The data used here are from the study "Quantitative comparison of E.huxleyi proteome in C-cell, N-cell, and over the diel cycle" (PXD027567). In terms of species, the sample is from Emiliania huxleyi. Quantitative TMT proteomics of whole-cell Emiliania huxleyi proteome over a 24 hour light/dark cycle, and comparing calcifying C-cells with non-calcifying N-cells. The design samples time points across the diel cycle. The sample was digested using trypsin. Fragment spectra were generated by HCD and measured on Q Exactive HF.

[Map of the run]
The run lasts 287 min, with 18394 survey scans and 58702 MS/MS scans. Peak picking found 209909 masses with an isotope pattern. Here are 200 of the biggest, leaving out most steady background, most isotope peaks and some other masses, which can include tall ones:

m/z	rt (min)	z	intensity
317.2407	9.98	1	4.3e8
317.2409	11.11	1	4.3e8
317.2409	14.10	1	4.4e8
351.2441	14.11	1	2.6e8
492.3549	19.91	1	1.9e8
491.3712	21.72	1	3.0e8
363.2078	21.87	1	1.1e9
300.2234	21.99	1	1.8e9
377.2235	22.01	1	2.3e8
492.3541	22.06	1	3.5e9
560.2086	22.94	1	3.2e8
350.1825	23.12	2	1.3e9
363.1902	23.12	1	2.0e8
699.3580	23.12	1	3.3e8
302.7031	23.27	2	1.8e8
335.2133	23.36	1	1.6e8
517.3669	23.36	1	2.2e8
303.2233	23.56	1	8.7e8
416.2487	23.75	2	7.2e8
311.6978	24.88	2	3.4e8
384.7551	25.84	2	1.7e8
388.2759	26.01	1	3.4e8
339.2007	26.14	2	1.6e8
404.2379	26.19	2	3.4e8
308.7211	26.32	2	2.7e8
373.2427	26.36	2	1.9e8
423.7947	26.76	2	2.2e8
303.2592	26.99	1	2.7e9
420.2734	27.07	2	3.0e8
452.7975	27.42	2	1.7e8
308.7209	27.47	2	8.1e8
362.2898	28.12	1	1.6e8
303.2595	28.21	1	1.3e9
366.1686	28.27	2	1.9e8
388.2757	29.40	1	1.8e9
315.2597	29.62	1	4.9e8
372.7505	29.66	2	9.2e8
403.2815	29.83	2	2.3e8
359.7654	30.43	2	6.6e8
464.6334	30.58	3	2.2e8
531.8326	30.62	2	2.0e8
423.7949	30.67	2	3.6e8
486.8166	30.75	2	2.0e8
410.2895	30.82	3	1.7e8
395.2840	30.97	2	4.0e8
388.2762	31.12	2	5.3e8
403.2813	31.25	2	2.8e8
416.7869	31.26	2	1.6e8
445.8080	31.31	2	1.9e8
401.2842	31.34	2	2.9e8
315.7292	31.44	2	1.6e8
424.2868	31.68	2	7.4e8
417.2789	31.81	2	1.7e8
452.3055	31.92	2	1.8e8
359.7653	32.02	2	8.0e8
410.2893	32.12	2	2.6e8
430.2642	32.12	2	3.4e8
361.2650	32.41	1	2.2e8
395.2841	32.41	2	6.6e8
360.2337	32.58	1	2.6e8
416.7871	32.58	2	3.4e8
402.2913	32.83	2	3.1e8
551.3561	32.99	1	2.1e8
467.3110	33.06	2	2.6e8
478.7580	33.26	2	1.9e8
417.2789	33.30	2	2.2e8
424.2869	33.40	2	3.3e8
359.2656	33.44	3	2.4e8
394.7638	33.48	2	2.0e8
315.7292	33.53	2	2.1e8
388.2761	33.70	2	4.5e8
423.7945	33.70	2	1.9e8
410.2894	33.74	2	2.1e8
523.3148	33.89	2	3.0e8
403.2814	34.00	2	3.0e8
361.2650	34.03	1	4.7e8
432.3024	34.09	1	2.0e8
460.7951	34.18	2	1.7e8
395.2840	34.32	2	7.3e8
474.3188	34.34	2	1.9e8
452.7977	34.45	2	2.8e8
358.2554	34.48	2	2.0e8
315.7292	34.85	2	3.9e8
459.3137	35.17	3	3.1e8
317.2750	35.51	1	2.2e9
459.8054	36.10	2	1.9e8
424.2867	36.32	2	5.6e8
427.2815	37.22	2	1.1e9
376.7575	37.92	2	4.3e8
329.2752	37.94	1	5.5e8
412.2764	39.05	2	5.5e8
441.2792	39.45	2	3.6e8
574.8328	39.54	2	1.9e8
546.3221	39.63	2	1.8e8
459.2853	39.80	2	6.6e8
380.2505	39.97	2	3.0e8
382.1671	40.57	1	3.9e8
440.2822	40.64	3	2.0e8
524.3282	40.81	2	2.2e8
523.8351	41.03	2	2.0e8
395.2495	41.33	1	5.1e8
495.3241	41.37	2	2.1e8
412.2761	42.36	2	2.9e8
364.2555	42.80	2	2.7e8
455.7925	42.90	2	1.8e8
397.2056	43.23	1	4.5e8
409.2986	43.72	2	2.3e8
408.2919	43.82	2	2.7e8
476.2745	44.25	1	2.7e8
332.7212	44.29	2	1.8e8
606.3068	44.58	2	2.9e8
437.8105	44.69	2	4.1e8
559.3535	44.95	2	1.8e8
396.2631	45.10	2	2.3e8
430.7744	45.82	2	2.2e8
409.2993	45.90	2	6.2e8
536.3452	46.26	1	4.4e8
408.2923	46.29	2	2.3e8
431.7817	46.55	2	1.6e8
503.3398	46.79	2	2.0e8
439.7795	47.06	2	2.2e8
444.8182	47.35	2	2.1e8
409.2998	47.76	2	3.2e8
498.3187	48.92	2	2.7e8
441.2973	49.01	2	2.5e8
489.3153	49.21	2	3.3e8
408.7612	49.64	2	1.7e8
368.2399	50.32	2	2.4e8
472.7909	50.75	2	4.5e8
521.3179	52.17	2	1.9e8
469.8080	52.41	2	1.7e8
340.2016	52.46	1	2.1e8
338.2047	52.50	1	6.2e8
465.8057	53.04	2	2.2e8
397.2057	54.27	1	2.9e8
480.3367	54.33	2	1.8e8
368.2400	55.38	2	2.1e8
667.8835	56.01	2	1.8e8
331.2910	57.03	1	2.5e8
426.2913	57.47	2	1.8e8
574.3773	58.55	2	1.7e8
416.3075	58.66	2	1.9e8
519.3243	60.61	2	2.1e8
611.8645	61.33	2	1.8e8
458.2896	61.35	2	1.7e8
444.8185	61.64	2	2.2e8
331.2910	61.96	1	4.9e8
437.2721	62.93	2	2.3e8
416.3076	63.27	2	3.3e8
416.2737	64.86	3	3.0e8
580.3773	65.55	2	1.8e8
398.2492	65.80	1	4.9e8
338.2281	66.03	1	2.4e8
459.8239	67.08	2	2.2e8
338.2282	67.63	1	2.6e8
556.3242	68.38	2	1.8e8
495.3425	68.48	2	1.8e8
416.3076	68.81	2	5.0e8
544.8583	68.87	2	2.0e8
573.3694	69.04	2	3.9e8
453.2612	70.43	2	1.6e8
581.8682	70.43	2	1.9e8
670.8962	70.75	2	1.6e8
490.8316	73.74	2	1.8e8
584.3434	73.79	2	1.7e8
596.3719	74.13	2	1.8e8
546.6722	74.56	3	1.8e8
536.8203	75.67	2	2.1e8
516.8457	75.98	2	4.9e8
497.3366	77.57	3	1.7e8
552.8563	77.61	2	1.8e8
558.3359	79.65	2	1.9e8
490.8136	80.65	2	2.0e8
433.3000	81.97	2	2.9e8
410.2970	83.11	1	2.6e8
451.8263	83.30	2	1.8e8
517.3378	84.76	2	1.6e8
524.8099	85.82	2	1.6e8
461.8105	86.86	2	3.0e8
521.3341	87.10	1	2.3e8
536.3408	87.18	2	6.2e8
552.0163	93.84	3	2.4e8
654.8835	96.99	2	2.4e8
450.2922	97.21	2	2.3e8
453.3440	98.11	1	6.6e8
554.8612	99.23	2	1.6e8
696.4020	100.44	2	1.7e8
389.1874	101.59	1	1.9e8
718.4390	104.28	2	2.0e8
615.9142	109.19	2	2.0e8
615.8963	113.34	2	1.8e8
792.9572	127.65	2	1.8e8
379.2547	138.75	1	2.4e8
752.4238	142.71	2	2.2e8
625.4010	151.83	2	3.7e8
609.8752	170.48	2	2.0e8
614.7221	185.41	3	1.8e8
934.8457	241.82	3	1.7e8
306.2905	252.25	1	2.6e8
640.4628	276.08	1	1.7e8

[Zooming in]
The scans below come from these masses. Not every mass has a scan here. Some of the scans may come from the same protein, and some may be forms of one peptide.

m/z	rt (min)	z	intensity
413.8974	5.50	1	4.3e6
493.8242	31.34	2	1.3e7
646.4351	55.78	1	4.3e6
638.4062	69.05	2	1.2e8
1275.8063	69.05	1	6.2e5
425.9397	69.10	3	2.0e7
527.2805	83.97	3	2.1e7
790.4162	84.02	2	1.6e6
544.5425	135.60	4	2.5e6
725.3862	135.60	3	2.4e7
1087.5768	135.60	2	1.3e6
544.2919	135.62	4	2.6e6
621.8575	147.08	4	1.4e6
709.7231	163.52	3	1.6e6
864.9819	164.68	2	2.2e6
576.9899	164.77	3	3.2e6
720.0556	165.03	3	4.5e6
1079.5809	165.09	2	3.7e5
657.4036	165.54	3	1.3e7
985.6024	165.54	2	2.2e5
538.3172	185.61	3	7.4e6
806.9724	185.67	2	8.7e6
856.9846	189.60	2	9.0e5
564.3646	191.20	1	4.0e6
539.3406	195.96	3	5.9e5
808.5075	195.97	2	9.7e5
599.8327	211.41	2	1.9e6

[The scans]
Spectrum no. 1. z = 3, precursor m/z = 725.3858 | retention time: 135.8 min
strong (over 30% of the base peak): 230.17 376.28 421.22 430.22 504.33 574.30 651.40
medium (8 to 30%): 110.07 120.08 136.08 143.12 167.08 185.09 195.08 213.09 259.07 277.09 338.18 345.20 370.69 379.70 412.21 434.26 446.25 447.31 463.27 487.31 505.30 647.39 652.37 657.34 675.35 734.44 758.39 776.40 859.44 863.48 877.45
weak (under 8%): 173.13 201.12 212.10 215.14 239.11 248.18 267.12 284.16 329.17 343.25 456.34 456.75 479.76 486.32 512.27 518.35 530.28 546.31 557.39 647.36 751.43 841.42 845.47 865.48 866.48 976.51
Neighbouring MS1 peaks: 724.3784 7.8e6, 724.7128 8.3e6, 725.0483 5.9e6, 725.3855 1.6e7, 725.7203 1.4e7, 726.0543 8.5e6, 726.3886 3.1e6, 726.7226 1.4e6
First choice: [+229.1629]-DTQTTTVTGIEM[+15.9949]FQK[+229.1629]
Match confidence: 99%
Protein: Elongation factor Tu, chloroplastic (tufA, Q4G342)
Annotation:
y1: 376.28
y2: 504.33
y3: 651.40
b1: 345.20
b2: 446.25
b3: 574.30
b4: 675.35
b5: 776.40
b6: 877.45
b7: 976.51
y2-H2O: 486.32
y2-NH3: 487.31
y4-CH4SO: 734.44
y5-CH4SO: 863.48
y6-NH3++: 512.27
b4-H2O: 657.34
b5-H2O: 758.39
b6-H2O: 859.44
a3: 546.31
a4: 647.36
internal TV-CO: 173.13
internal TV: 201.12
internal EM[+15.9949]-H2O: 259.07
internal EM[+15.9949]: 277.09
F immonium: 120.08
whole tag: 230.17

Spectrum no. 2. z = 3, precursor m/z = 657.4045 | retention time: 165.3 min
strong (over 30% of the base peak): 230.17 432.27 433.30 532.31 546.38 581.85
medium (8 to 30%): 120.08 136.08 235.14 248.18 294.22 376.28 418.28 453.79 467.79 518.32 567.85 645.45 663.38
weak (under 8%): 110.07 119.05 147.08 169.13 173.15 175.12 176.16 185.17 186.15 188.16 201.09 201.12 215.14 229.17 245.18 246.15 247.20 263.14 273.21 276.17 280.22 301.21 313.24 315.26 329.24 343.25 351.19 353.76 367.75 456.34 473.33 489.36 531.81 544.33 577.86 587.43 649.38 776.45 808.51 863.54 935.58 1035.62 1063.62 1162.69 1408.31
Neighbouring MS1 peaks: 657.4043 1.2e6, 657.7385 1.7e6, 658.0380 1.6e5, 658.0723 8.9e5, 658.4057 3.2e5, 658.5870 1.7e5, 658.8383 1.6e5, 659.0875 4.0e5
First choice: [+229.1629]-K[+229.1629]FEAEVYVLGK[+229.1629]
Match confidence: 99%
Protein: Elongation factor Tu, chloroplastic (tufA, Q4G342)
Annotation:
y1: 376.28
y2: 433.30
y3: 546.38
y4: 645.45
y5: 808.51
b1: 587.43
b1++: 294.22
b2++: 367.75
b3: 863.54
b3++: 432.27
b4++: 467.79
b5: 1063.62
b5++: 532.31
b6: 1162.69
b6++: 581.85
b7++: 663.38
a5: 1035.62
internal EA: 201.09
internal VY-CO: 235.14
internal VY: 263.14
F immonium: 120.08
Y immonium: 136.08
whole tag: 230.17

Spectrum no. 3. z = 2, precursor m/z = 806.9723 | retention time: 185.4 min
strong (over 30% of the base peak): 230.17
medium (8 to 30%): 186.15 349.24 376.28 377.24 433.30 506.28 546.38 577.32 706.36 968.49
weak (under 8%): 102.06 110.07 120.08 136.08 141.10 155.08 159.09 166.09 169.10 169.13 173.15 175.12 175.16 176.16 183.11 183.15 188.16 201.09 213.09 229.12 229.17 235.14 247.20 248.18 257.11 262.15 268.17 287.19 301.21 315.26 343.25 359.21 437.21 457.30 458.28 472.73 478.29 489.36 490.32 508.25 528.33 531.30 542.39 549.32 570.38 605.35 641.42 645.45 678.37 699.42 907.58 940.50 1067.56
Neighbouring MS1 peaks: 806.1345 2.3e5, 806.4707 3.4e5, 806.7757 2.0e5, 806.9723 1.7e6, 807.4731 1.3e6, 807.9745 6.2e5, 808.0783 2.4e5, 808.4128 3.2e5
Compared with scan 2, the neutral mass is about 357.26 Da lighter. Shared peaks include scan 2's y1, y2, y3 and y4. Moved by the same mass: scan 2's b3 to 506.28 (b2 here), b5 to 706.36 (b4 here).
First choice: [+229.1629]-FEAEVYVLGK[+229.1629]
Match confidence: 99%
Protein: Elongation factor Tu, chloroplastic (tufA, Q4G342)
Annotation:
y1: 376.28
y2: 433.30
y3: 546.38
y4: 645.45
y6: 907.58
b1: 377.24
b2: 506.28
b3: 577.32
b4: 706.36
b6: 968.49
b7: 1067.56
a1: 349.24
a2: 478.29
a3: 549.32
a4: 678.37
a6: 940.50
internal EA: 201.09
internal EV: 229.12
E immonium: 102.06
F immonium: 120.08
Y immonium: 136.08
whole tag: 230.17

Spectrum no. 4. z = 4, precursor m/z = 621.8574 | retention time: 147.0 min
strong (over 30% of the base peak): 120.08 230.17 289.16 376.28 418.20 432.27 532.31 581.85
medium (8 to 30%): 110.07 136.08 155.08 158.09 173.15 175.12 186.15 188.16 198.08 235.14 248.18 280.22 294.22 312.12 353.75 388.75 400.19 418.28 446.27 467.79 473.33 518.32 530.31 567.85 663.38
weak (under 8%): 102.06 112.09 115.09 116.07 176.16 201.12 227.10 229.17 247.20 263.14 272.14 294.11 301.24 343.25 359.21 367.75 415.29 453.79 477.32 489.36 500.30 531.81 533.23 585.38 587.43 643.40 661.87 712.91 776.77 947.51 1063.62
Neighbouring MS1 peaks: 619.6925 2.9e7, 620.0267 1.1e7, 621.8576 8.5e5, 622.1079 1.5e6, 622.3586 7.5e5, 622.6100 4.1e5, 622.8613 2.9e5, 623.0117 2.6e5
Compared with scan 2, the neutral mass is about 514.21 Da heavier. The peaks in common include scan 2's b1++, b2++, b3++, b4++, b5, b5++, b6++ and b7++. Moved by the same mass: scan 2's y2 to 947.51 (y7 here).
First choice: [+229.1629]-K[+229.1629]FEAEVYVLGK[+229.1629]DEGGR
Match confidence: 99%
Protein: Elongation factor Tu, chloroplastic (tufA, Q4G342)
Annotation:
y1: 175.12
y3: 289.16
y4: 418.20
y5: 533.23
y7: 947.51
y10++: 661.87
b1: 587.43
b1++: 294.22
b2++: 367.75
b3++: 432.27
b4++: 467.79
b5: 1063.62
b5++: 532.31
b6++: 581.85
b7++: 663.38
b8++: 712.91
y1-NH3: 158.09
y3-NH3: 272.14
y4-H2O: 400.19
internal VY-CO: 235.14
internal VY: 263.14
internal GK[+229.1629]: 415.29
internal GK[+229.1629]D: 530.31
internal LGK[+229.1629]D: 643.40
E immonium: 102.06
R-NH3 immonium: 112.09
F immonium: 120.08
Y immonium: 136.08
whole tag: 230.17

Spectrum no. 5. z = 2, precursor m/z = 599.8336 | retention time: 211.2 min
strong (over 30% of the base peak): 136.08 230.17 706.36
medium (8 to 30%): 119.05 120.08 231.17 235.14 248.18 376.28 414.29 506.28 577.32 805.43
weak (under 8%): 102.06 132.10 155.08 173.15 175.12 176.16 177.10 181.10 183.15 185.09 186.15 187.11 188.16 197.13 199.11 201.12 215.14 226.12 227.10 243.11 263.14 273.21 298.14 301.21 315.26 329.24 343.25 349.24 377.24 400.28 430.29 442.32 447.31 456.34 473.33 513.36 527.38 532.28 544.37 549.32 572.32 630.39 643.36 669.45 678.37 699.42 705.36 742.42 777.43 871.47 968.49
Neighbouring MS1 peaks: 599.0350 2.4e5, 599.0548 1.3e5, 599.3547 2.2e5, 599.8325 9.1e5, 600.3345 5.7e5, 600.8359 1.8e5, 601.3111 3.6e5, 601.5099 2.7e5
Compared with scan 3, the neutral mass is about 414.28 Da lighter. The peaks in common include scan 3's b1, b2, b3, b4 and b6. Shifted by that mass: scan 3's y3 to 132.10 (y1 here), y4 to 231.17 (y2 here).
First choice: [+229.1629]-FEAEVYVL
Match confidence: 99%
Protein: Elongation factor Tu, chloroplastic (tufA, Q4G342)
Annotation:
y1: 132.10
y2: 231.17
b1: 377.24
b2: 506.28
b3: 577.32
b4: 706.36
b5: 805.43
b6: 968.49
a1: 349.24
a3: 549.32
a4: 678.37
a5: 777.43
internal VY-CO: 235.14
internal VY: 263.14
E immonium: 102.06
F immonium: 120.08
Y immonium: 136.08
whole tag: 230.17

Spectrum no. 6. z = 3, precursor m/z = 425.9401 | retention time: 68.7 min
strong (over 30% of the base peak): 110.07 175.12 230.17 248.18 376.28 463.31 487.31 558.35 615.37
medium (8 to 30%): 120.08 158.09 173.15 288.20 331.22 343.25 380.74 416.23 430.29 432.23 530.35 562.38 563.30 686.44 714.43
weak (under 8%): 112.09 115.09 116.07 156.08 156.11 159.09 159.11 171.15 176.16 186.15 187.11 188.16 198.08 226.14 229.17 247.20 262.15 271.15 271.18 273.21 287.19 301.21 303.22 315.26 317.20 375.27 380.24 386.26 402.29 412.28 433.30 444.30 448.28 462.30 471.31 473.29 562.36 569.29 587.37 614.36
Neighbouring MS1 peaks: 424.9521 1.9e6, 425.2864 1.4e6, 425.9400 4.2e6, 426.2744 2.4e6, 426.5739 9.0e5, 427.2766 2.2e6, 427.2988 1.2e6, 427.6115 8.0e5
First choice: [+229.1629]-TVGAGVVSK[+229.1629]
Match confidence: 99%
Protein: Elongation factor Tu, chloroplastic (tufA, Q4G342)
Annotation:
y1: 376.28
y2: 463.31
y3: 562.38
b1: 331.22
b2: 430.29
b3: 487.31
b4: 558.35
b5: 615.37
b6: 714.43
b2-H2O: 412.28
a1: 303.22
a2: 402.29
a4: 530.35
a5: 587.37
a6: 686.44
internal VS-CO: 159.11
internal VS: 187.11
whole tag: 230.17

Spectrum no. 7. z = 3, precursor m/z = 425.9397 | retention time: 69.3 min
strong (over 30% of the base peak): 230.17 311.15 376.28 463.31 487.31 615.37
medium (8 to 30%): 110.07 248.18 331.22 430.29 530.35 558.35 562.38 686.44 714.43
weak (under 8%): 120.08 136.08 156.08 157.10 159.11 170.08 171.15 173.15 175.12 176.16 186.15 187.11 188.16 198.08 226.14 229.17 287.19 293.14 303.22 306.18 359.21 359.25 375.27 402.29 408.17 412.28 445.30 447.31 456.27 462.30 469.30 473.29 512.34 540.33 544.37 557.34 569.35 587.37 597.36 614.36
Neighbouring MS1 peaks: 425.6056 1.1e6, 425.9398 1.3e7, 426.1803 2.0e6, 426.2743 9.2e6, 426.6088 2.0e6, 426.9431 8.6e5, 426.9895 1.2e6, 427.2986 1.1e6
Same precursor as scan 6. Recurring here: that scan's b2, b3, b4, b5, b6, y1, y2 and y3.
First choice: [+229.1629]-TVGAGVVSK[+229.1629]
Match confidence: 99%
Protein: Elongation factor Tu, chloroplastic (tufA, Q4G342)
Annotation:
y1: 376.28
y2: 463.31
y3: 562.38
b1: 331.22
b2: 430.29
b3: 487.31
b4: 558.35
b5: 615.37
b6: 714.43
y1-NH3: 359.25
y2-H2O: 445.30
y3-H2O: 544.37
b2-H2O: 412.28
b3-H2O: 469.30
b4-H2O: 540.33
b5-H2O: 597.36
a1: 303.22
a2: 402.29
a4: 530.35
a5: 587.37
a6: 686.44
internal VG: 157.10
internal VS-CO: 159.11
internal VS: 187.11
whole tag: 230.17

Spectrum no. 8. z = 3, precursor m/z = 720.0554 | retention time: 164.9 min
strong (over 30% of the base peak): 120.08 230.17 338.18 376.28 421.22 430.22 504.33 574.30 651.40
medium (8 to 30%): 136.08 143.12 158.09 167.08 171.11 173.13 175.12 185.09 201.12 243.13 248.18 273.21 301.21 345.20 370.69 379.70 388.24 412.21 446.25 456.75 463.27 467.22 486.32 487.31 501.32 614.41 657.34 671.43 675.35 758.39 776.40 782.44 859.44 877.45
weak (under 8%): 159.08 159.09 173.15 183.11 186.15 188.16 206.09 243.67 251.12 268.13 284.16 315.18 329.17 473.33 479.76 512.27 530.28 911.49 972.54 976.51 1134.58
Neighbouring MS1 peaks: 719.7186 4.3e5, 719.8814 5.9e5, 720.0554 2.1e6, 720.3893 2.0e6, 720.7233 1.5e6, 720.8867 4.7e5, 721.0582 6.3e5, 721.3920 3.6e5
Against scan 1, this peptide measures about 15.99 Da lighter. The peaks in common include scan 1's b3, b4, b5, b6, b7, y1, y2 and y3.
First choice: [+229.1629]-DTQTTTVTGIEMFQK[+229.1629]
Match confidence: 99%
Protein: Elongation factor Tu, chloroplastic (tufA, Q4G342)
Annotation:
y1: 376.28
y2: 504.33
y3: 651.40
y4: 782.44
y5: 911.49
b1: 345.20
b2: 446.25
b3: 574.30
b4: 675.35
b5: 776.40
b6: 877.45
b7: 976.51
b9: 1134.58
y2-H2O: 486.32
y2-NH3: 487.31
b4-H2O: 657.34
b5-H2O: 758.39
b6-H2O: 859.44
internal GI-CO: 143.12
internal TG: 159.08
internal GI: 171.11
internal TV-CO: 173.13
internal TV-H2O: 183.11
internal TV: 201.12
internal IE: 243.13
F immonium: 120.08
whole tag: 230.17

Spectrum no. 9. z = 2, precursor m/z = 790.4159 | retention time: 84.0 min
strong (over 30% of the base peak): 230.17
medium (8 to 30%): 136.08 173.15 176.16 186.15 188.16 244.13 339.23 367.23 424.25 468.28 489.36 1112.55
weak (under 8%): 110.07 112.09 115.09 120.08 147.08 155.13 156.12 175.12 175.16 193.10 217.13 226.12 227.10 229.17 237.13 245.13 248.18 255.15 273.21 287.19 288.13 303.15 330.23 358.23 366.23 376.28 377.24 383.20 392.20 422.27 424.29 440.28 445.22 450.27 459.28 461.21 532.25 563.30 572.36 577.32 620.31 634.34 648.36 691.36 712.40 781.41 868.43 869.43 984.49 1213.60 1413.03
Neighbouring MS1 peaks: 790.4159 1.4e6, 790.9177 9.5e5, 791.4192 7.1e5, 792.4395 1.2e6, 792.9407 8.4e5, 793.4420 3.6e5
First choice: [+229.1629]-HTPFFTGYRPQ
Match confidence: 99%
Protein: Elongation factor Tu, chloroplastic (tufA, Q4G342)
Annotation:
y1: 147.08
y2: 244.13
y5: 620.31
y7: 868.43
y9: 1112.55
y10: 1213.60
b1: 367.23
b2: 468.28
b4: 712.40
y2-H2O: 226.12
y2-NH3: 227.10
y3-NH3: 383.20
b2-H2O: 450.27
a1: 339.23
a2: 440.28
p-H2O++: 781.41
internal PFF: 392.20
H immonium: 110.07
R-NH3 immonium: 112.09
F immonium: 120.08
Y immonium: 136.08
whole tag: 230.17

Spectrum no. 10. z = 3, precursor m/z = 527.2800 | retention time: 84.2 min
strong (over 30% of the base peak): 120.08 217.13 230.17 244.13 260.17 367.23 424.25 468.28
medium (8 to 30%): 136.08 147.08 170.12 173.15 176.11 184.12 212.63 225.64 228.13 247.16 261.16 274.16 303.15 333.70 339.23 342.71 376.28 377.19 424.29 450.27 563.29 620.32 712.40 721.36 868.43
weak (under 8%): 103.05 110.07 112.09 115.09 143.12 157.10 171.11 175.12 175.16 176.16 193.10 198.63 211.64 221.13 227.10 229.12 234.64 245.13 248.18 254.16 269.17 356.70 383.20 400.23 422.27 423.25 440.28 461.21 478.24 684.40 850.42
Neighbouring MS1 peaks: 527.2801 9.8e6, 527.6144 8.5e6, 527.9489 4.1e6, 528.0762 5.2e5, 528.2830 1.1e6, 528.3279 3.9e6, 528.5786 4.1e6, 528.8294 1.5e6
The same neutral mass as scan 9, at another charge and at about the same time. Recurring here: scan 9's b1, b2, b4, y1, y2, y5 and y7.
First choice: [+229.1629]-HTPFFTGYRPQ
Match confidence: 99%
Protein: Elongation factor Tu, chloroplastic (tufA, Q4G342)
Annotation:
y1: 147.08
y2: 244.13
y3: 400.23
y4: 563.29
y5: 620.32
y6: 721.36
y7: 868.43
b1: 367.23
b1++: 184.12
b2: 468.28
b2++: 234.64
b4: 712.40
b4++: 356.70
y2-NH3: 227.10
y3-NH3: 383.20
y7-H2O: 850.42
b2-H2O: 450.27
b2-H2O++: 225.64
b3-H2O++: 274.16
a1: 339.23
a2: 440.28
a4: 684.40
internal PF-CO: 217.13
internal PF: 245.13
internal RP: 254.16
internal GYR: 377.19
internal TGYR: 478.24
H immonium: 110.07
R-NH3 immonium: 112.09
F immonium: 120.08
Y immonium: 136.08
whole tag: 230.17

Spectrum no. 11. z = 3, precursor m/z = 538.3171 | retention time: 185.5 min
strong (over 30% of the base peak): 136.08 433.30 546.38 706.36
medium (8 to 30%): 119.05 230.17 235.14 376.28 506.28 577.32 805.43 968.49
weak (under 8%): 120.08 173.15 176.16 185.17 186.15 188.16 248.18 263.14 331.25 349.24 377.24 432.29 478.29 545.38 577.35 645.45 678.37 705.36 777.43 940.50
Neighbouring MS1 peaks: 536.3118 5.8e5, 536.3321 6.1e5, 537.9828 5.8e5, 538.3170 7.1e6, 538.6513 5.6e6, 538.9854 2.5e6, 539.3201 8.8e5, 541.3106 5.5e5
Same neutral mass as scan 3, in a different charge state and at about the same time. The peaks in common include scan 3's b2, b3, b4, b6, y1, y2, y3 and y4.
First choice: [+229.1629]-FEAEVYVLGK[+229.1629]
Match confidence: 99%
Protein: Elongation factor Tu, chloroplastic (tufA, Q4G342)
Annotation:
y1: 376.28
y2: 433.30
y3: 546.38
y4: 645.45
b1: 377.24
b2: 506.28
b3: 577.32
b4: 706.36
b5: 805.43
b6: 968.49
a1: 349.24
a2: 478.29
a4: 678.37
a5: 777.43
a6: 940.50
internal VY-CO: 235.14
internal VY: 263.14
F immonium: 120.08
Y immonium: 136.08
whole tag: 230.17

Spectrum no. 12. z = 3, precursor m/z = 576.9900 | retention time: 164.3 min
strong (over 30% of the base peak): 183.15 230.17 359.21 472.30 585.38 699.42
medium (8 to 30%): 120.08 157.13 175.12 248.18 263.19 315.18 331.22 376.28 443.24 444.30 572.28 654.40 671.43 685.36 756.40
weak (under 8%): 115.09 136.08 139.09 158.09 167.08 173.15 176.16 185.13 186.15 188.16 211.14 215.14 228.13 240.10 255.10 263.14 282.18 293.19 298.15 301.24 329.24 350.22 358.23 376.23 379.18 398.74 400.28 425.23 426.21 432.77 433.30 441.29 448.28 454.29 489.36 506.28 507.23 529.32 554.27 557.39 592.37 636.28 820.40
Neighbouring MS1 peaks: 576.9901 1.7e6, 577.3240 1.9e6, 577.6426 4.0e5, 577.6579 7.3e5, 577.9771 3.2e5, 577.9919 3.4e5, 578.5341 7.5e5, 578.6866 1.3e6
First choice: [+229.1629]-ELINPIAIEQGM[+15.9949]R
Match confidence: 99%
Protein: Elongation factor Tu, chloroplastic (tufA, Q4G342)
Annotation:
y1: 175.12
y3: 379.18
y4: 507.23
y5: 636.28
y7: 820.40
b1: 359.21
b2: 472.30
b3: 585.38
b4: 699.42
y1-NH3: 158.09
y3-CH4SO: 315.18
y4-CH4SO: 443.24
y5-CH4SO: 572.28
y6-CH4SO: 685.36
y7-CH4SO: 756.40
b2-H2O: 454.29
a1: 331.22
a2: 444.30
a3: 557.39
a4: 671.43
internal IA-CO: 157.13
internal PI-CO: 183.15
internal IA: 185.13
internal PI: 211.14
internal IN: 228.13
internal PIA: 282.18
whole tag: 230.17

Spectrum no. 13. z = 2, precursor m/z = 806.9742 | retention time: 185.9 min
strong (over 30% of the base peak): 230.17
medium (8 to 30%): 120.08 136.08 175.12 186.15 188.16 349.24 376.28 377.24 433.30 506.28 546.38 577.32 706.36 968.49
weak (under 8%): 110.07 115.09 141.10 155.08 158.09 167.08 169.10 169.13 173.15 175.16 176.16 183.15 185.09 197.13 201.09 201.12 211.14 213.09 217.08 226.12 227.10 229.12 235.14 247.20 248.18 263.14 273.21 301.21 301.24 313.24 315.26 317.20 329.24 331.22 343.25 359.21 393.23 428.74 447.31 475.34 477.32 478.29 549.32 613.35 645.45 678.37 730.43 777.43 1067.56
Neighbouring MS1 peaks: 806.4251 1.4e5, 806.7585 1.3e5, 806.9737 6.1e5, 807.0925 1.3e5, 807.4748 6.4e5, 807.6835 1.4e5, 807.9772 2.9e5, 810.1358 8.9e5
The same precursor as scan 3. Recurring here: that scan's b3, b4, b6, b7, y1, y2, y3 and y4.
First choice: [+229.1629]-FEAEVYVLGK[+229.1629]
Match confidence: 99%
Protein: Elongation factor Tu, chloroplastic (tufA, Q4G342)
Annotation:
y1: 376.28
y2: 433.30
y3: 546.38
y4: 645.45
b1: 377.24
b2: 506.28
b3: 577.32
b4: 706.36
b6: 968.49
b7: 1067.56
a1: 349.24
a2: 478.29
a3: 549.32
a4: 678.37
internal EA: 201.09
internal EV-CO: 201.12
internal EV: 229.12
internal VY-CO: 235.14
internal VY: 263.14
F immonium: 120.08
Y immonium: 136.08
whole tag: 230.17

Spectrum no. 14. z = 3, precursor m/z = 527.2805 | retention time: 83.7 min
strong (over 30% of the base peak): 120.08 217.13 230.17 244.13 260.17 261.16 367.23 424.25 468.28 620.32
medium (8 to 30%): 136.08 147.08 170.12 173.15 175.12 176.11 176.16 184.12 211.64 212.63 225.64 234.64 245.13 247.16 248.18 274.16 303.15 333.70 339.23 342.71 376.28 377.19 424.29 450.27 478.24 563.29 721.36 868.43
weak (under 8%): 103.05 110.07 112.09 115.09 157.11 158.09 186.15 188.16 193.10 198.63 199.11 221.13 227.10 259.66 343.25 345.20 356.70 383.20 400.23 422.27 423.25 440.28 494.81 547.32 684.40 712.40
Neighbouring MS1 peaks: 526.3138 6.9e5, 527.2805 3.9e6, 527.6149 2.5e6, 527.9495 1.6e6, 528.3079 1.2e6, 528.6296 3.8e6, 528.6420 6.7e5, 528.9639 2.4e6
Same precursor as scan 10. Shared peaks include scan 10's b4++, y1, y2, y3, y4, y5, y6 and y7.
First choice: [+229.1629]-HTPFFTGYRPQ
Match confidence: 99%
Protein: Elongation factor Tu, chloroplastic (tufA, Q4G342)
Annotation:
y1: 147.08
y2: 244.13
y3: 400.23
y4: 563.29
y5: 620.32
y6: 721.36
y7: 868.43
b1: 367.23
b1++: 184.12
b2: 468.28
b2++: 234.64
b4: 712.40
b4++: 356.70
y2-NH3: 227.10
y3-NH3: 383.20
b2-H2O: 450.27
b2-H2O++: 225.64
b3-H2O: 547.32
b3-H2O++: 274.16
a1: 339.23
a2: 440.28
a4: 684.40
internal TP: 199.11
internal PF-CO: 217.13
internal PF: 245.13
internal GYR: 377.19
internal TGYR: 478.24
H immonium: 110.07
R-NH3 immonium: 112.09
F immonium: 120.08
Y immonium: 136.08
whole tag: 230.17

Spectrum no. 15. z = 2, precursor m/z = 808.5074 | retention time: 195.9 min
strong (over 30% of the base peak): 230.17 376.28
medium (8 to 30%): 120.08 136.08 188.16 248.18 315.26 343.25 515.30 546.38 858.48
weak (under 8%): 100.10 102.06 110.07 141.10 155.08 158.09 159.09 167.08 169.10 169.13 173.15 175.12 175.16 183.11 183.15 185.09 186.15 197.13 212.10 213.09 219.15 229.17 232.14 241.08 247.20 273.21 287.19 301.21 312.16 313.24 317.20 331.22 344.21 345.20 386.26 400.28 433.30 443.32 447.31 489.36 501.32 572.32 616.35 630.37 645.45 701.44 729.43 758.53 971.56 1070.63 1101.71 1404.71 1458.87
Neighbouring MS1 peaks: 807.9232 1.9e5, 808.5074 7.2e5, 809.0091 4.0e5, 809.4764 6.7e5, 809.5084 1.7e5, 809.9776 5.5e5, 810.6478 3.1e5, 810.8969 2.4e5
First choice: [+229.1629]-IGDTIEIVGLK[+229.1629]
Match confidence: 99%
Protein: Elongation factor Tu, chloroplastic (tufA, Q4G342)
Annotation:
y1: 376.28
y2: 489.36
y3: 546.38
y4: 645.45
y5: 758.53
y8: 1101.71
b1: 343.25
b2: 400.28
b3: 515.30
b4: 616.35
b5: 729.43
b6: 858.48
b7: 971.56
b8: 1070.63
a1: 315.26
a5: 701.44
E immonium: 102.06
whole tag: 230.17

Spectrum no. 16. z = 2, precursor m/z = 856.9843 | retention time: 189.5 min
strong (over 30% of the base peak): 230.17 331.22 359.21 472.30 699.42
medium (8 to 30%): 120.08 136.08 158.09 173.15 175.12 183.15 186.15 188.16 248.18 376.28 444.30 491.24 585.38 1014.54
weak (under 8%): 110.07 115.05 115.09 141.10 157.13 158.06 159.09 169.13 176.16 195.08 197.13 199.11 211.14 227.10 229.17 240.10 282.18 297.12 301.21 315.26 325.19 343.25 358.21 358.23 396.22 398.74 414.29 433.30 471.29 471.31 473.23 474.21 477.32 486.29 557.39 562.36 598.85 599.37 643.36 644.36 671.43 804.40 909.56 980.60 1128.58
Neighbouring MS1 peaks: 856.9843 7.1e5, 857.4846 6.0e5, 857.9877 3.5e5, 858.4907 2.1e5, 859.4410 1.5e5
Compared with scan 12, the neutral mass is about 15.99 Da lighter. The peaks in common include that scan's b1, b2, b3, b4 and y1. Moved by the same mass: that scan's y4 to 491.24, y7 to 804.40.
First choice: [+229.1629]-ELINPIAIEQGMR
Match confidence: 99%
Protein: Elongation factor Tu, chloroplastic (tufA, Q4G342)
Annotation:
y1: 175.12
y4: 491.24
y7: 804.40
y9: 1014.54
y10: 1128.58
b1: 359.21
b2: 472.30
b3: 585.38
b4: 699.42
b6: 909.56
b7: 980.60
y1-NH3: 158.09
y4-H2O: 473.23
y4-NH3: 474.21
a1: 331.22
a2: 444.30
a3: 557.39
a4: 671.43
internal PI-CO: 183.15
internal PI: 211.14
internal PIA: 282.18
internal INP: 325.19
internal NPIA: 396.22
whole tag: 230.17

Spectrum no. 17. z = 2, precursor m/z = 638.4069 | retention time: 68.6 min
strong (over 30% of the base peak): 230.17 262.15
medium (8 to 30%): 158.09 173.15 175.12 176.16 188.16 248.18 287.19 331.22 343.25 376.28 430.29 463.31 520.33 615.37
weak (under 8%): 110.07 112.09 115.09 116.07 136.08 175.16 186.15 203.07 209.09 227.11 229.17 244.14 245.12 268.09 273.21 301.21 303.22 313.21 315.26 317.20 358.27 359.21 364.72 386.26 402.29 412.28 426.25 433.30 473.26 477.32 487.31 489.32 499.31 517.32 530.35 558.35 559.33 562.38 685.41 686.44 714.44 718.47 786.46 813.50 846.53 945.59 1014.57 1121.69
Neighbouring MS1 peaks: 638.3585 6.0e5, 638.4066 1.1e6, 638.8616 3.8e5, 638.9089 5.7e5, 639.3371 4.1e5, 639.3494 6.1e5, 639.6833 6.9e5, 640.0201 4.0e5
The same neutral mass as scan 6, at another charge and at about the same time. Shared peaks include that scan's b2, b3, b4, b5, b6, y1, y2 and y3.
First choice: [+229.1629]-TVGAGVVSK[+229.1629]
Match confidence: 99%
Protein: Elongation factor Tu, chloroplastic (tufA, Q4G342)
Annotation:
y1: 376.28
y2: 463.31
y3: 562.38
y5: 718.47
y7: 846.53
y8: 945.59
b1: 331.22
b2: 430.29
b3: 487.31
b4: 558.35
b5: 615.37
b6: 714.44
b7: 813.50
y1-H2O: 358.27
b2-H2O: 412.28
a1: 303.22
a2: 402.29
a4: 530.35
a6: 686.44
whole tag: 230.17

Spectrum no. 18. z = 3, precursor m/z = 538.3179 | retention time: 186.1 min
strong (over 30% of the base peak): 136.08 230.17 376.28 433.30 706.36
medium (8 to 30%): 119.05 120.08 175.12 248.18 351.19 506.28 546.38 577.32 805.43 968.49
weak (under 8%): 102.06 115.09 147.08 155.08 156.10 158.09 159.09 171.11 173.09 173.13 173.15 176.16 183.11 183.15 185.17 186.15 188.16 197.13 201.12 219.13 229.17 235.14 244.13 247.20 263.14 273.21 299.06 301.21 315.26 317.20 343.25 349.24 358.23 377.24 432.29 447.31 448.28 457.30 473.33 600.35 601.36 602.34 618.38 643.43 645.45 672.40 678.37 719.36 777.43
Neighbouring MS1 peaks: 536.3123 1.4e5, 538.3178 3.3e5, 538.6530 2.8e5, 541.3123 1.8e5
Same neutral mass as scan 3, at another charge. Recurring here: that scan's b2, b3, b4, b6, y1, y2, y3 and y4.
First choice: [+229.1629]-FEAEVYVLGK[+229.1629]
Match confidence: 99%
Protein: Elongation factor Tu, chloroplastic (tufA, Q4G342)
Annotation:
y1: 376.28
y2: 433.30
y3: 546.38
y4: 645.45
b1: 377.24
b2: 506.28
b3: 577.32
b4: 706.36
b5: 805.43
b6: 968.49
a1: 349.24
a4: 678.37
a5: 777.43
internal LG: 171.11
internal VY-CO: 235.14
internal VY: 263.14
E immonium: 102.06
F immonium: 120.08
Y immonium: 136.08
whole tag: 230.17

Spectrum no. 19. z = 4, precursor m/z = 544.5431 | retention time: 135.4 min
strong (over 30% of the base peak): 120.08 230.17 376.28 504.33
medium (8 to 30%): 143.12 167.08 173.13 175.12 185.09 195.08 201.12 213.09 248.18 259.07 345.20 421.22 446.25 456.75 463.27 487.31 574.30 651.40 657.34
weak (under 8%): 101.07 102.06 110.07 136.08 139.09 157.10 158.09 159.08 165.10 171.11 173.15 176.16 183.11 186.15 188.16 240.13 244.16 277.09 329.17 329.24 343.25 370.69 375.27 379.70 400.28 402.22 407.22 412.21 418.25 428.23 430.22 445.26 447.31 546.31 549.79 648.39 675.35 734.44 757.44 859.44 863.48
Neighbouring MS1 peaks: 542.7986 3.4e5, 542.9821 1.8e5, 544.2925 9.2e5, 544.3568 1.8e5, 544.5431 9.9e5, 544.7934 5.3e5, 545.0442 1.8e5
First choice: [+229.1629]-DTQTTTVTGIEM[+15.9949]FQK[+229.1629] isolated at M+1
Match confidence: 99%
Protein: Elongation factor Tu, chloroplastic (tufA, Q4G342)
Annotation:
y1: 376.28
y2: 504.33
y3: 651.40
b1: 345.20
b2: 446.25
b3: 574.30
b4: 675.35
y2-NH3: 487.31
y2-NH3++: 244.16
y4-CH4SO: 734.44
y5-CH4SO: 863.48
b2-H2O: 428.23
b4-H2O: 657.34
b6-H2O: 859.44
a2: 418.25
a3: 546.31
internal GI-CO: 143.12
internal TG: 159.08
internal GI: 171.11
internal TV-CO: 173.13
internal TV-H2O: 183.11
internal TV: 201.12
internal EM[+15.9949]-H2O: 259.07
internal EM[+15.9949]: 277.09
Q immonium: 101.07
E immonium: 102.06
F immonium: 120.08
whole tag: 230.17

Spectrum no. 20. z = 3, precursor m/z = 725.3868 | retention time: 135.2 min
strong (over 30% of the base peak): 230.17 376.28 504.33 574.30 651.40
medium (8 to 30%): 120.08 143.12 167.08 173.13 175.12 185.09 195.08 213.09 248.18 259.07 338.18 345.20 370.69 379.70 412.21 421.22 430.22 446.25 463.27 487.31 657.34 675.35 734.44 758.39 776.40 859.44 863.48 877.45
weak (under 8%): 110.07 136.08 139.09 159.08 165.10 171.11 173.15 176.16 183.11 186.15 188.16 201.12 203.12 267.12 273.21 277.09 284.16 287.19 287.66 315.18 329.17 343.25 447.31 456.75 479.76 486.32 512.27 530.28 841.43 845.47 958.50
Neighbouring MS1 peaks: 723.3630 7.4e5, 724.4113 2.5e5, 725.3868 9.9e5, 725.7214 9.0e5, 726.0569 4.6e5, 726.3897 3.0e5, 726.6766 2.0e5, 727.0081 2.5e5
Same precursor as scan 1. Shared peaks include scan 1's b2, b3, b4, b5, b6, y1, y2 and y3.
First choice: [+229.1629]-DTQTTTVTGIEM[+15.9949]FQK[+229.1629]
Match confidence: 99%
Protein: Elongation factor Tu, chloroplastic (tufA, Q4G342)
Annotation:
y1: 376.28
y2: 504.33
y3: 651.40
b1: 345.20
b2: 446.25
b3: 574.30
b4: 675.35
b5: 776.40
b6: 877.45
y2-H2O: 486.32
y2-NH3: 487.31
y4-CH4SO: 734.44
y5-CH4SO: 863.48
y6-NH3++: 512.27
b4-H2O: 657.34
b5-H2O: 758.39
b6-H2O: 859.44
b7-H2O: 958.50
internal GI-CO: 143.12
internal TG: 159.08
internal GI: 171.11
internal TV-CO: 173.13
internal TV-H2O: 183.11
internal TV: 201.12
internal EM[+15.9949]-H2O: 259.07
internal EM[+15.9949]: 277.09
F immonium: 120.08
whole tag: 230.17

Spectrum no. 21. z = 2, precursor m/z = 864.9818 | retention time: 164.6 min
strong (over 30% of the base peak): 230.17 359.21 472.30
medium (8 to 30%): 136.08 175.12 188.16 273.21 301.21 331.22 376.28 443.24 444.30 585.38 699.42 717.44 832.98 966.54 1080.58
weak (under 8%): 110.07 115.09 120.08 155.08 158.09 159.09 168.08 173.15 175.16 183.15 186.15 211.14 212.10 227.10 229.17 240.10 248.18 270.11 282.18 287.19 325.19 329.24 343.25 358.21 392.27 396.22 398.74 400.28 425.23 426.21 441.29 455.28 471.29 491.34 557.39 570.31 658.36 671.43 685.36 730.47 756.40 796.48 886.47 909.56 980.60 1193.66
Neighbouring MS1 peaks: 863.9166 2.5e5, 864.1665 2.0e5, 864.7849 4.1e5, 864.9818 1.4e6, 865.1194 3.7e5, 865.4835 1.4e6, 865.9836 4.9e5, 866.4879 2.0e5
The same neutral mass as scan 12, at another charge and at about the same time. The peaks in common include that scan's b1, b2, b3, b4 and y1.
First choice: [+229.1629]-ELINPIAIEQGM[+15.9949]R
Match confidence: 99%
Protein: Elongation factor Tu, chloroplastic (tufA, Q4G342)
Annotation:
y1: 175.12
b1: 359.21
b2: 472.30
b3: 585.38
b4: 699.42
b5: 796.48
b6: 909.56
b7: 980.60
y1-NH3: 158.09
y4-CH4SO: 443.24
y6-CH4SO: 685.36
y7-CH4SO: 756.40
y9-CH4SO: 966.54
y10-CH4SO: 1080.58
y11-CH4SO: 1193.66
a1: 331.22
a2: 444.30
a3: 557.39
a4: 671.43
p-CH4SO++: 832.98
internal PIA: 282.18
internal INP: 325.19
internal NPIA: 396.22
whole tag: 230.17

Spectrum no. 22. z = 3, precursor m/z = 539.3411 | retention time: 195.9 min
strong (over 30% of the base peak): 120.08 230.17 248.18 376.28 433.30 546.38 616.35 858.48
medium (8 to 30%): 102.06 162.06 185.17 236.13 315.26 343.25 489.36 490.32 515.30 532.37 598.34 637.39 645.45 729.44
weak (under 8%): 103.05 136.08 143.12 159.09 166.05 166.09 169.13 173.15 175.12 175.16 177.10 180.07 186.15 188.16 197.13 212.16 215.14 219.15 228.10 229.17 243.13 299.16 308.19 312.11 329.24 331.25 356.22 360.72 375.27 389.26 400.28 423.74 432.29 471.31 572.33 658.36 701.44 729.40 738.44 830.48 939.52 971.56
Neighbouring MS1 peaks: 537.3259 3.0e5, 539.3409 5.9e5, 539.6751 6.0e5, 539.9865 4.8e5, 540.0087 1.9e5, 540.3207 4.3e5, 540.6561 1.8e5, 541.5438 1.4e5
The same neutral mass as scan 15, in a different charge state and at about the same time. Shared peaks include that scan's b4, b5, b6, b7, y1, y2, y3 and y4.
First choice: [+229.1629]-IGDTIEIVGLK[+229.1629]
Match confidence: 99%
Protein: Elongation factor Tu, chloroplastic (tufA, Q4G342)
Annotation:
y1: 376.28
y2: 489.36
y3: 546.38
y4: 645.45
b1: 343.25
b2: 400.28
b3: 515.30
b4: 616.35
b5: 729.44
b6: 858.48
b7: 971.56
b4-H2O: 598.34
a1: 315.26
a5: 701.44
a6: 830.48
internal IEI: 356.22
E immonium: 102.06
whole tag: 230.17
Probable second peptide in the scan: [+229.1629]-IFFTGSGFVGK[+229.1629] (3+, m/z 539.99): y2 433.30, b2 490.32, y3 532.37, b3 637.39, b4 738.44, b7 939.52

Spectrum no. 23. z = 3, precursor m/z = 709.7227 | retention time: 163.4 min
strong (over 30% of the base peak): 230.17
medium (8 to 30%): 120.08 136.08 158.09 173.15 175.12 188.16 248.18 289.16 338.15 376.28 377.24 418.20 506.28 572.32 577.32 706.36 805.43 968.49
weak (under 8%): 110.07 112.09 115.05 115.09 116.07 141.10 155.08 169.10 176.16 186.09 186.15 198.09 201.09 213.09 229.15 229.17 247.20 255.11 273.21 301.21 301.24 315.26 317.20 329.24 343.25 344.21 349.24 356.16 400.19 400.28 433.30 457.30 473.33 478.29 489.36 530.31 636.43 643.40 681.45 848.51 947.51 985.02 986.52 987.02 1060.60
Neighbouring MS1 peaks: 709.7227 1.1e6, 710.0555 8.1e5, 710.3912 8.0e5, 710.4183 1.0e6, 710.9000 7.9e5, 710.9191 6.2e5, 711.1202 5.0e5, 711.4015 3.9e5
Compared with scan 4, this peptide measures about 357.25 Da lighter. The peaks in common include that scan's y1, y3, y4 and y7. Shifted by that mass: that scan's b5 to 706.36 (b4 here).
First choice: [+229.1629]-FEAEVYVLGK[+229.1629]DEGGR
Match confidence: 99%
Protein: Elongation factor Tu, chloroplastic (tufA, Q4G342)
Annotation:
y1: 175.12
y3: 289.16
y4: 418.20
y7: 947.51
y8: 1060.60
b1: 377.24
b2: 506.28
b3: 577.32
b4: 706.36
b5: 805.43
b6: 968.49
y1-NH3: 158.09
y4-H2O: 400.19
a1: 349.24
a2: 478.29
internal GK[+229.1629]D: 530.31
internal LGK[+229.1629]D: 643.40
R-NH3 immonium: 112.09
F immonium: 120.08
Y immonium: 136.08
whole tag: 230.17

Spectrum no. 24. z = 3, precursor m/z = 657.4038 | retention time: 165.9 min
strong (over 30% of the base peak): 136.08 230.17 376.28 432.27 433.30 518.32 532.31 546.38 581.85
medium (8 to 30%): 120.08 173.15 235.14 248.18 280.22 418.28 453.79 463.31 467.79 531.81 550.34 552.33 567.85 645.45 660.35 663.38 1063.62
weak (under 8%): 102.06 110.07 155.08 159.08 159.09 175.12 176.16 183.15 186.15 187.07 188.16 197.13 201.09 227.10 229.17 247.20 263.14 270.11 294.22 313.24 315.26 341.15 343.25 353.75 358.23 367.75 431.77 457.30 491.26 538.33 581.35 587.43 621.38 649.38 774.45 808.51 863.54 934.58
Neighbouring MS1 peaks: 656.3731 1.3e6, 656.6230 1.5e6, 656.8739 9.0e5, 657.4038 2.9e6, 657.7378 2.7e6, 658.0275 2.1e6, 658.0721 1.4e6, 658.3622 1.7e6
The same precursor as scan 2. The peaks in common include scan 2's b5++, b6++, b7++, y1, y2, y3, y4 and y5.
First choice: [+229.1629]-K[+229.1629]FEAEVYVLGK[+229.1629]
Match confidence: 99%
Protein: Elongation factor Tu, chloroplastic (tufA, Q4G342)
Annotation:
y1: 376.28
y2: 433.30
y3: 546.38
y4: 645.45
y5: 808.51
b1: 587.43
b1++: 294.22
b2++: 367.75
b3: 863.54
b3++: 432.27
b4: 934.58
b4++: 467.79
b5: 1063.62
b5++: 532.31
b6++: 581.85
b7++: 663.38
internal EA: 201.09
internal VY-CO: 235.14
internal VY: 263.14
E immonium: 102.06
F immonium: 120.08
Y immonium: 136.08
whole tag: 230.17

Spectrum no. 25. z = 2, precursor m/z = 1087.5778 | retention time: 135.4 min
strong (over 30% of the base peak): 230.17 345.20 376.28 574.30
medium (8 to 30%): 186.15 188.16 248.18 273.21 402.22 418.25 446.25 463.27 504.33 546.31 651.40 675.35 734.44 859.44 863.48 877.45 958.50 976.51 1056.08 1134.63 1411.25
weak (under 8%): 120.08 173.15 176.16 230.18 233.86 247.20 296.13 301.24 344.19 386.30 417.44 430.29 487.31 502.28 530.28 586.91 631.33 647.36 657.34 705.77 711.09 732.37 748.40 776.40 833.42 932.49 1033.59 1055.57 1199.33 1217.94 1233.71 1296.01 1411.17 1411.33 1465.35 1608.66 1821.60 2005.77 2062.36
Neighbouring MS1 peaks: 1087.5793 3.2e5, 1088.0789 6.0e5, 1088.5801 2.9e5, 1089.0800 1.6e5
The same neutral mass as scan 20, at another charge and at about the same time. The peaks in common include that scan's b2, b3, b4, b5, b6, y1, y2 and y3.
First choice: [+229.1629]-DTQTTTVTGIEM[+15.9949]FQK[+229.1629]
Match confidence: 99%
Protein: Elongation factor Tu, chloroplastic (tufA, Q4G342)
Annotation:
y1: 376.28
y2: 504.33
y3: 651.40
b1: 345.20
b2: 446.25
b3: 574.30
b4: 675.35
b5: 776.40
b6: 877.45
b7: 976.51
y2-NH3: 487.31
y4-CH4SO: 734.44
y5-CH4SO: 863.48
y7-CH4SO: 1033.59
y8-CH4SO: 1134.63
y9-CH4SO: 1233.71
b4-H2O: 657.34
b6-H2O: 859.44
b7-H2O: 958.50
a2: 418.25
a3: 546.31
a4: 647.36
a5: 748.40
p-CH4SO++: 1055.57
F immonium: 120.08
whole tag: 230.17
p-CH4SO++ isotope: 1056.08

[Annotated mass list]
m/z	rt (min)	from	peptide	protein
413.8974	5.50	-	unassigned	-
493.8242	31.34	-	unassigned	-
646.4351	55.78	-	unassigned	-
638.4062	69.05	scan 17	[+229.1629]-TVGAGVVSK[+229.1629]	tufA
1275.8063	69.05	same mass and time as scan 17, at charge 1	[+229.1629]-TVGAGVVSK[+229.1629]	tufA
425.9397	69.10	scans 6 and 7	[+229.1629]-TVGAGVVSK[+229.1629]	tufA
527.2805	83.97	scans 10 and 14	[+229.1629]-HTPFFTGYRPQ	tufA
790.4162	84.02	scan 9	[+229.1629]-HTPFFTGYRPQ	tufA
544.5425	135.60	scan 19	[+229.1629]-DTQTTTVTGIEM[+15.9949]FQK[+229.1629] isolated at M+1	tufA
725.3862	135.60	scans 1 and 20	[+229.1629]-DTQTTTVTGIEM[+15.9949]FQK[+229.1629]	tufA
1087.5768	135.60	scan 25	[+229.1629]-DTQTTTVTGIEM[+15.9949]FQK[+229.1629]	tufA
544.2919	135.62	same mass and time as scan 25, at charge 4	[+229.1629]-DTQTTTVTGIEM[+15.9949]FQK[+229.1629]	tufA
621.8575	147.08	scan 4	[+229.1629]-K[+229.1629]FEAEVYVLGK[+229.1629]DEGGR	tufA
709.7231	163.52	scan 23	[+229.1629]-FEAEVYVLGK[+229.1629]DEGGR	tufA
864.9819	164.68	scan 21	[+229.1629]-ELINPIAIEQGM[+15.9949]R	tufA
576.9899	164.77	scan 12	[+229.1629]-ELINPIAIEQGM[+15.9949]R	tufA
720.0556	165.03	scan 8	[+229.1629]-DTQTTTVTGIEMFQK[+229.1629]	tufA
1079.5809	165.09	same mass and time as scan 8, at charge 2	[+229.1629]-DTQTTTVTGIEMFQK[+229.1629]	tufA
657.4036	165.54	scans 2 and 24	[+229.1629]-K[+229.1629]FEAEVYVLGK[+229.1629]	tufA
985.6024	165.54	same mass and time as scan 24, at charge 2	[+229.1629]-K[+229.1629]FEAEVYVLGK[+229.1629]	tufA
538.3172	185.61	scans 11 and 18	[+229.1629]-FEAEVYVLGK[+229.1629]	tufA
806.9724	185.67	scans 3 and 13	[+229.1629]-FEAEVYVLGK[+229.1629]	tufA
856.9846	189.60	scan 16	[+229.1629]-ELINPIAIEQGMR	tufA
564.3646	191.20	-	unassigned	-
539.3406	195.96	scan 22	[+229.1629]-IGDTIEIVGLK[+229.1629]	tufA
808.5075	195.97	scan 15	[+229.1629]-IGDTIEIVGLK[+229.1629]	tufA
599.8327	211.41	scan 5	[+229.1629]-FEAEVYVL	tufA

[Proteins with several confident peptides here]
- Scans 1, 2, 3, 4, 5, 6, 7, 8, 9, 10, 11, 12, 13, 14, 15, 16, 17, 18, 19, 20, 21, 22, 23, 24 and 25: 10 peptides of Elongation factor Tu, chloroplastic (tufA, Q4G342). These scans cover residues 247-272, 312-338, 375-387 and 396-404 of its 407 residues.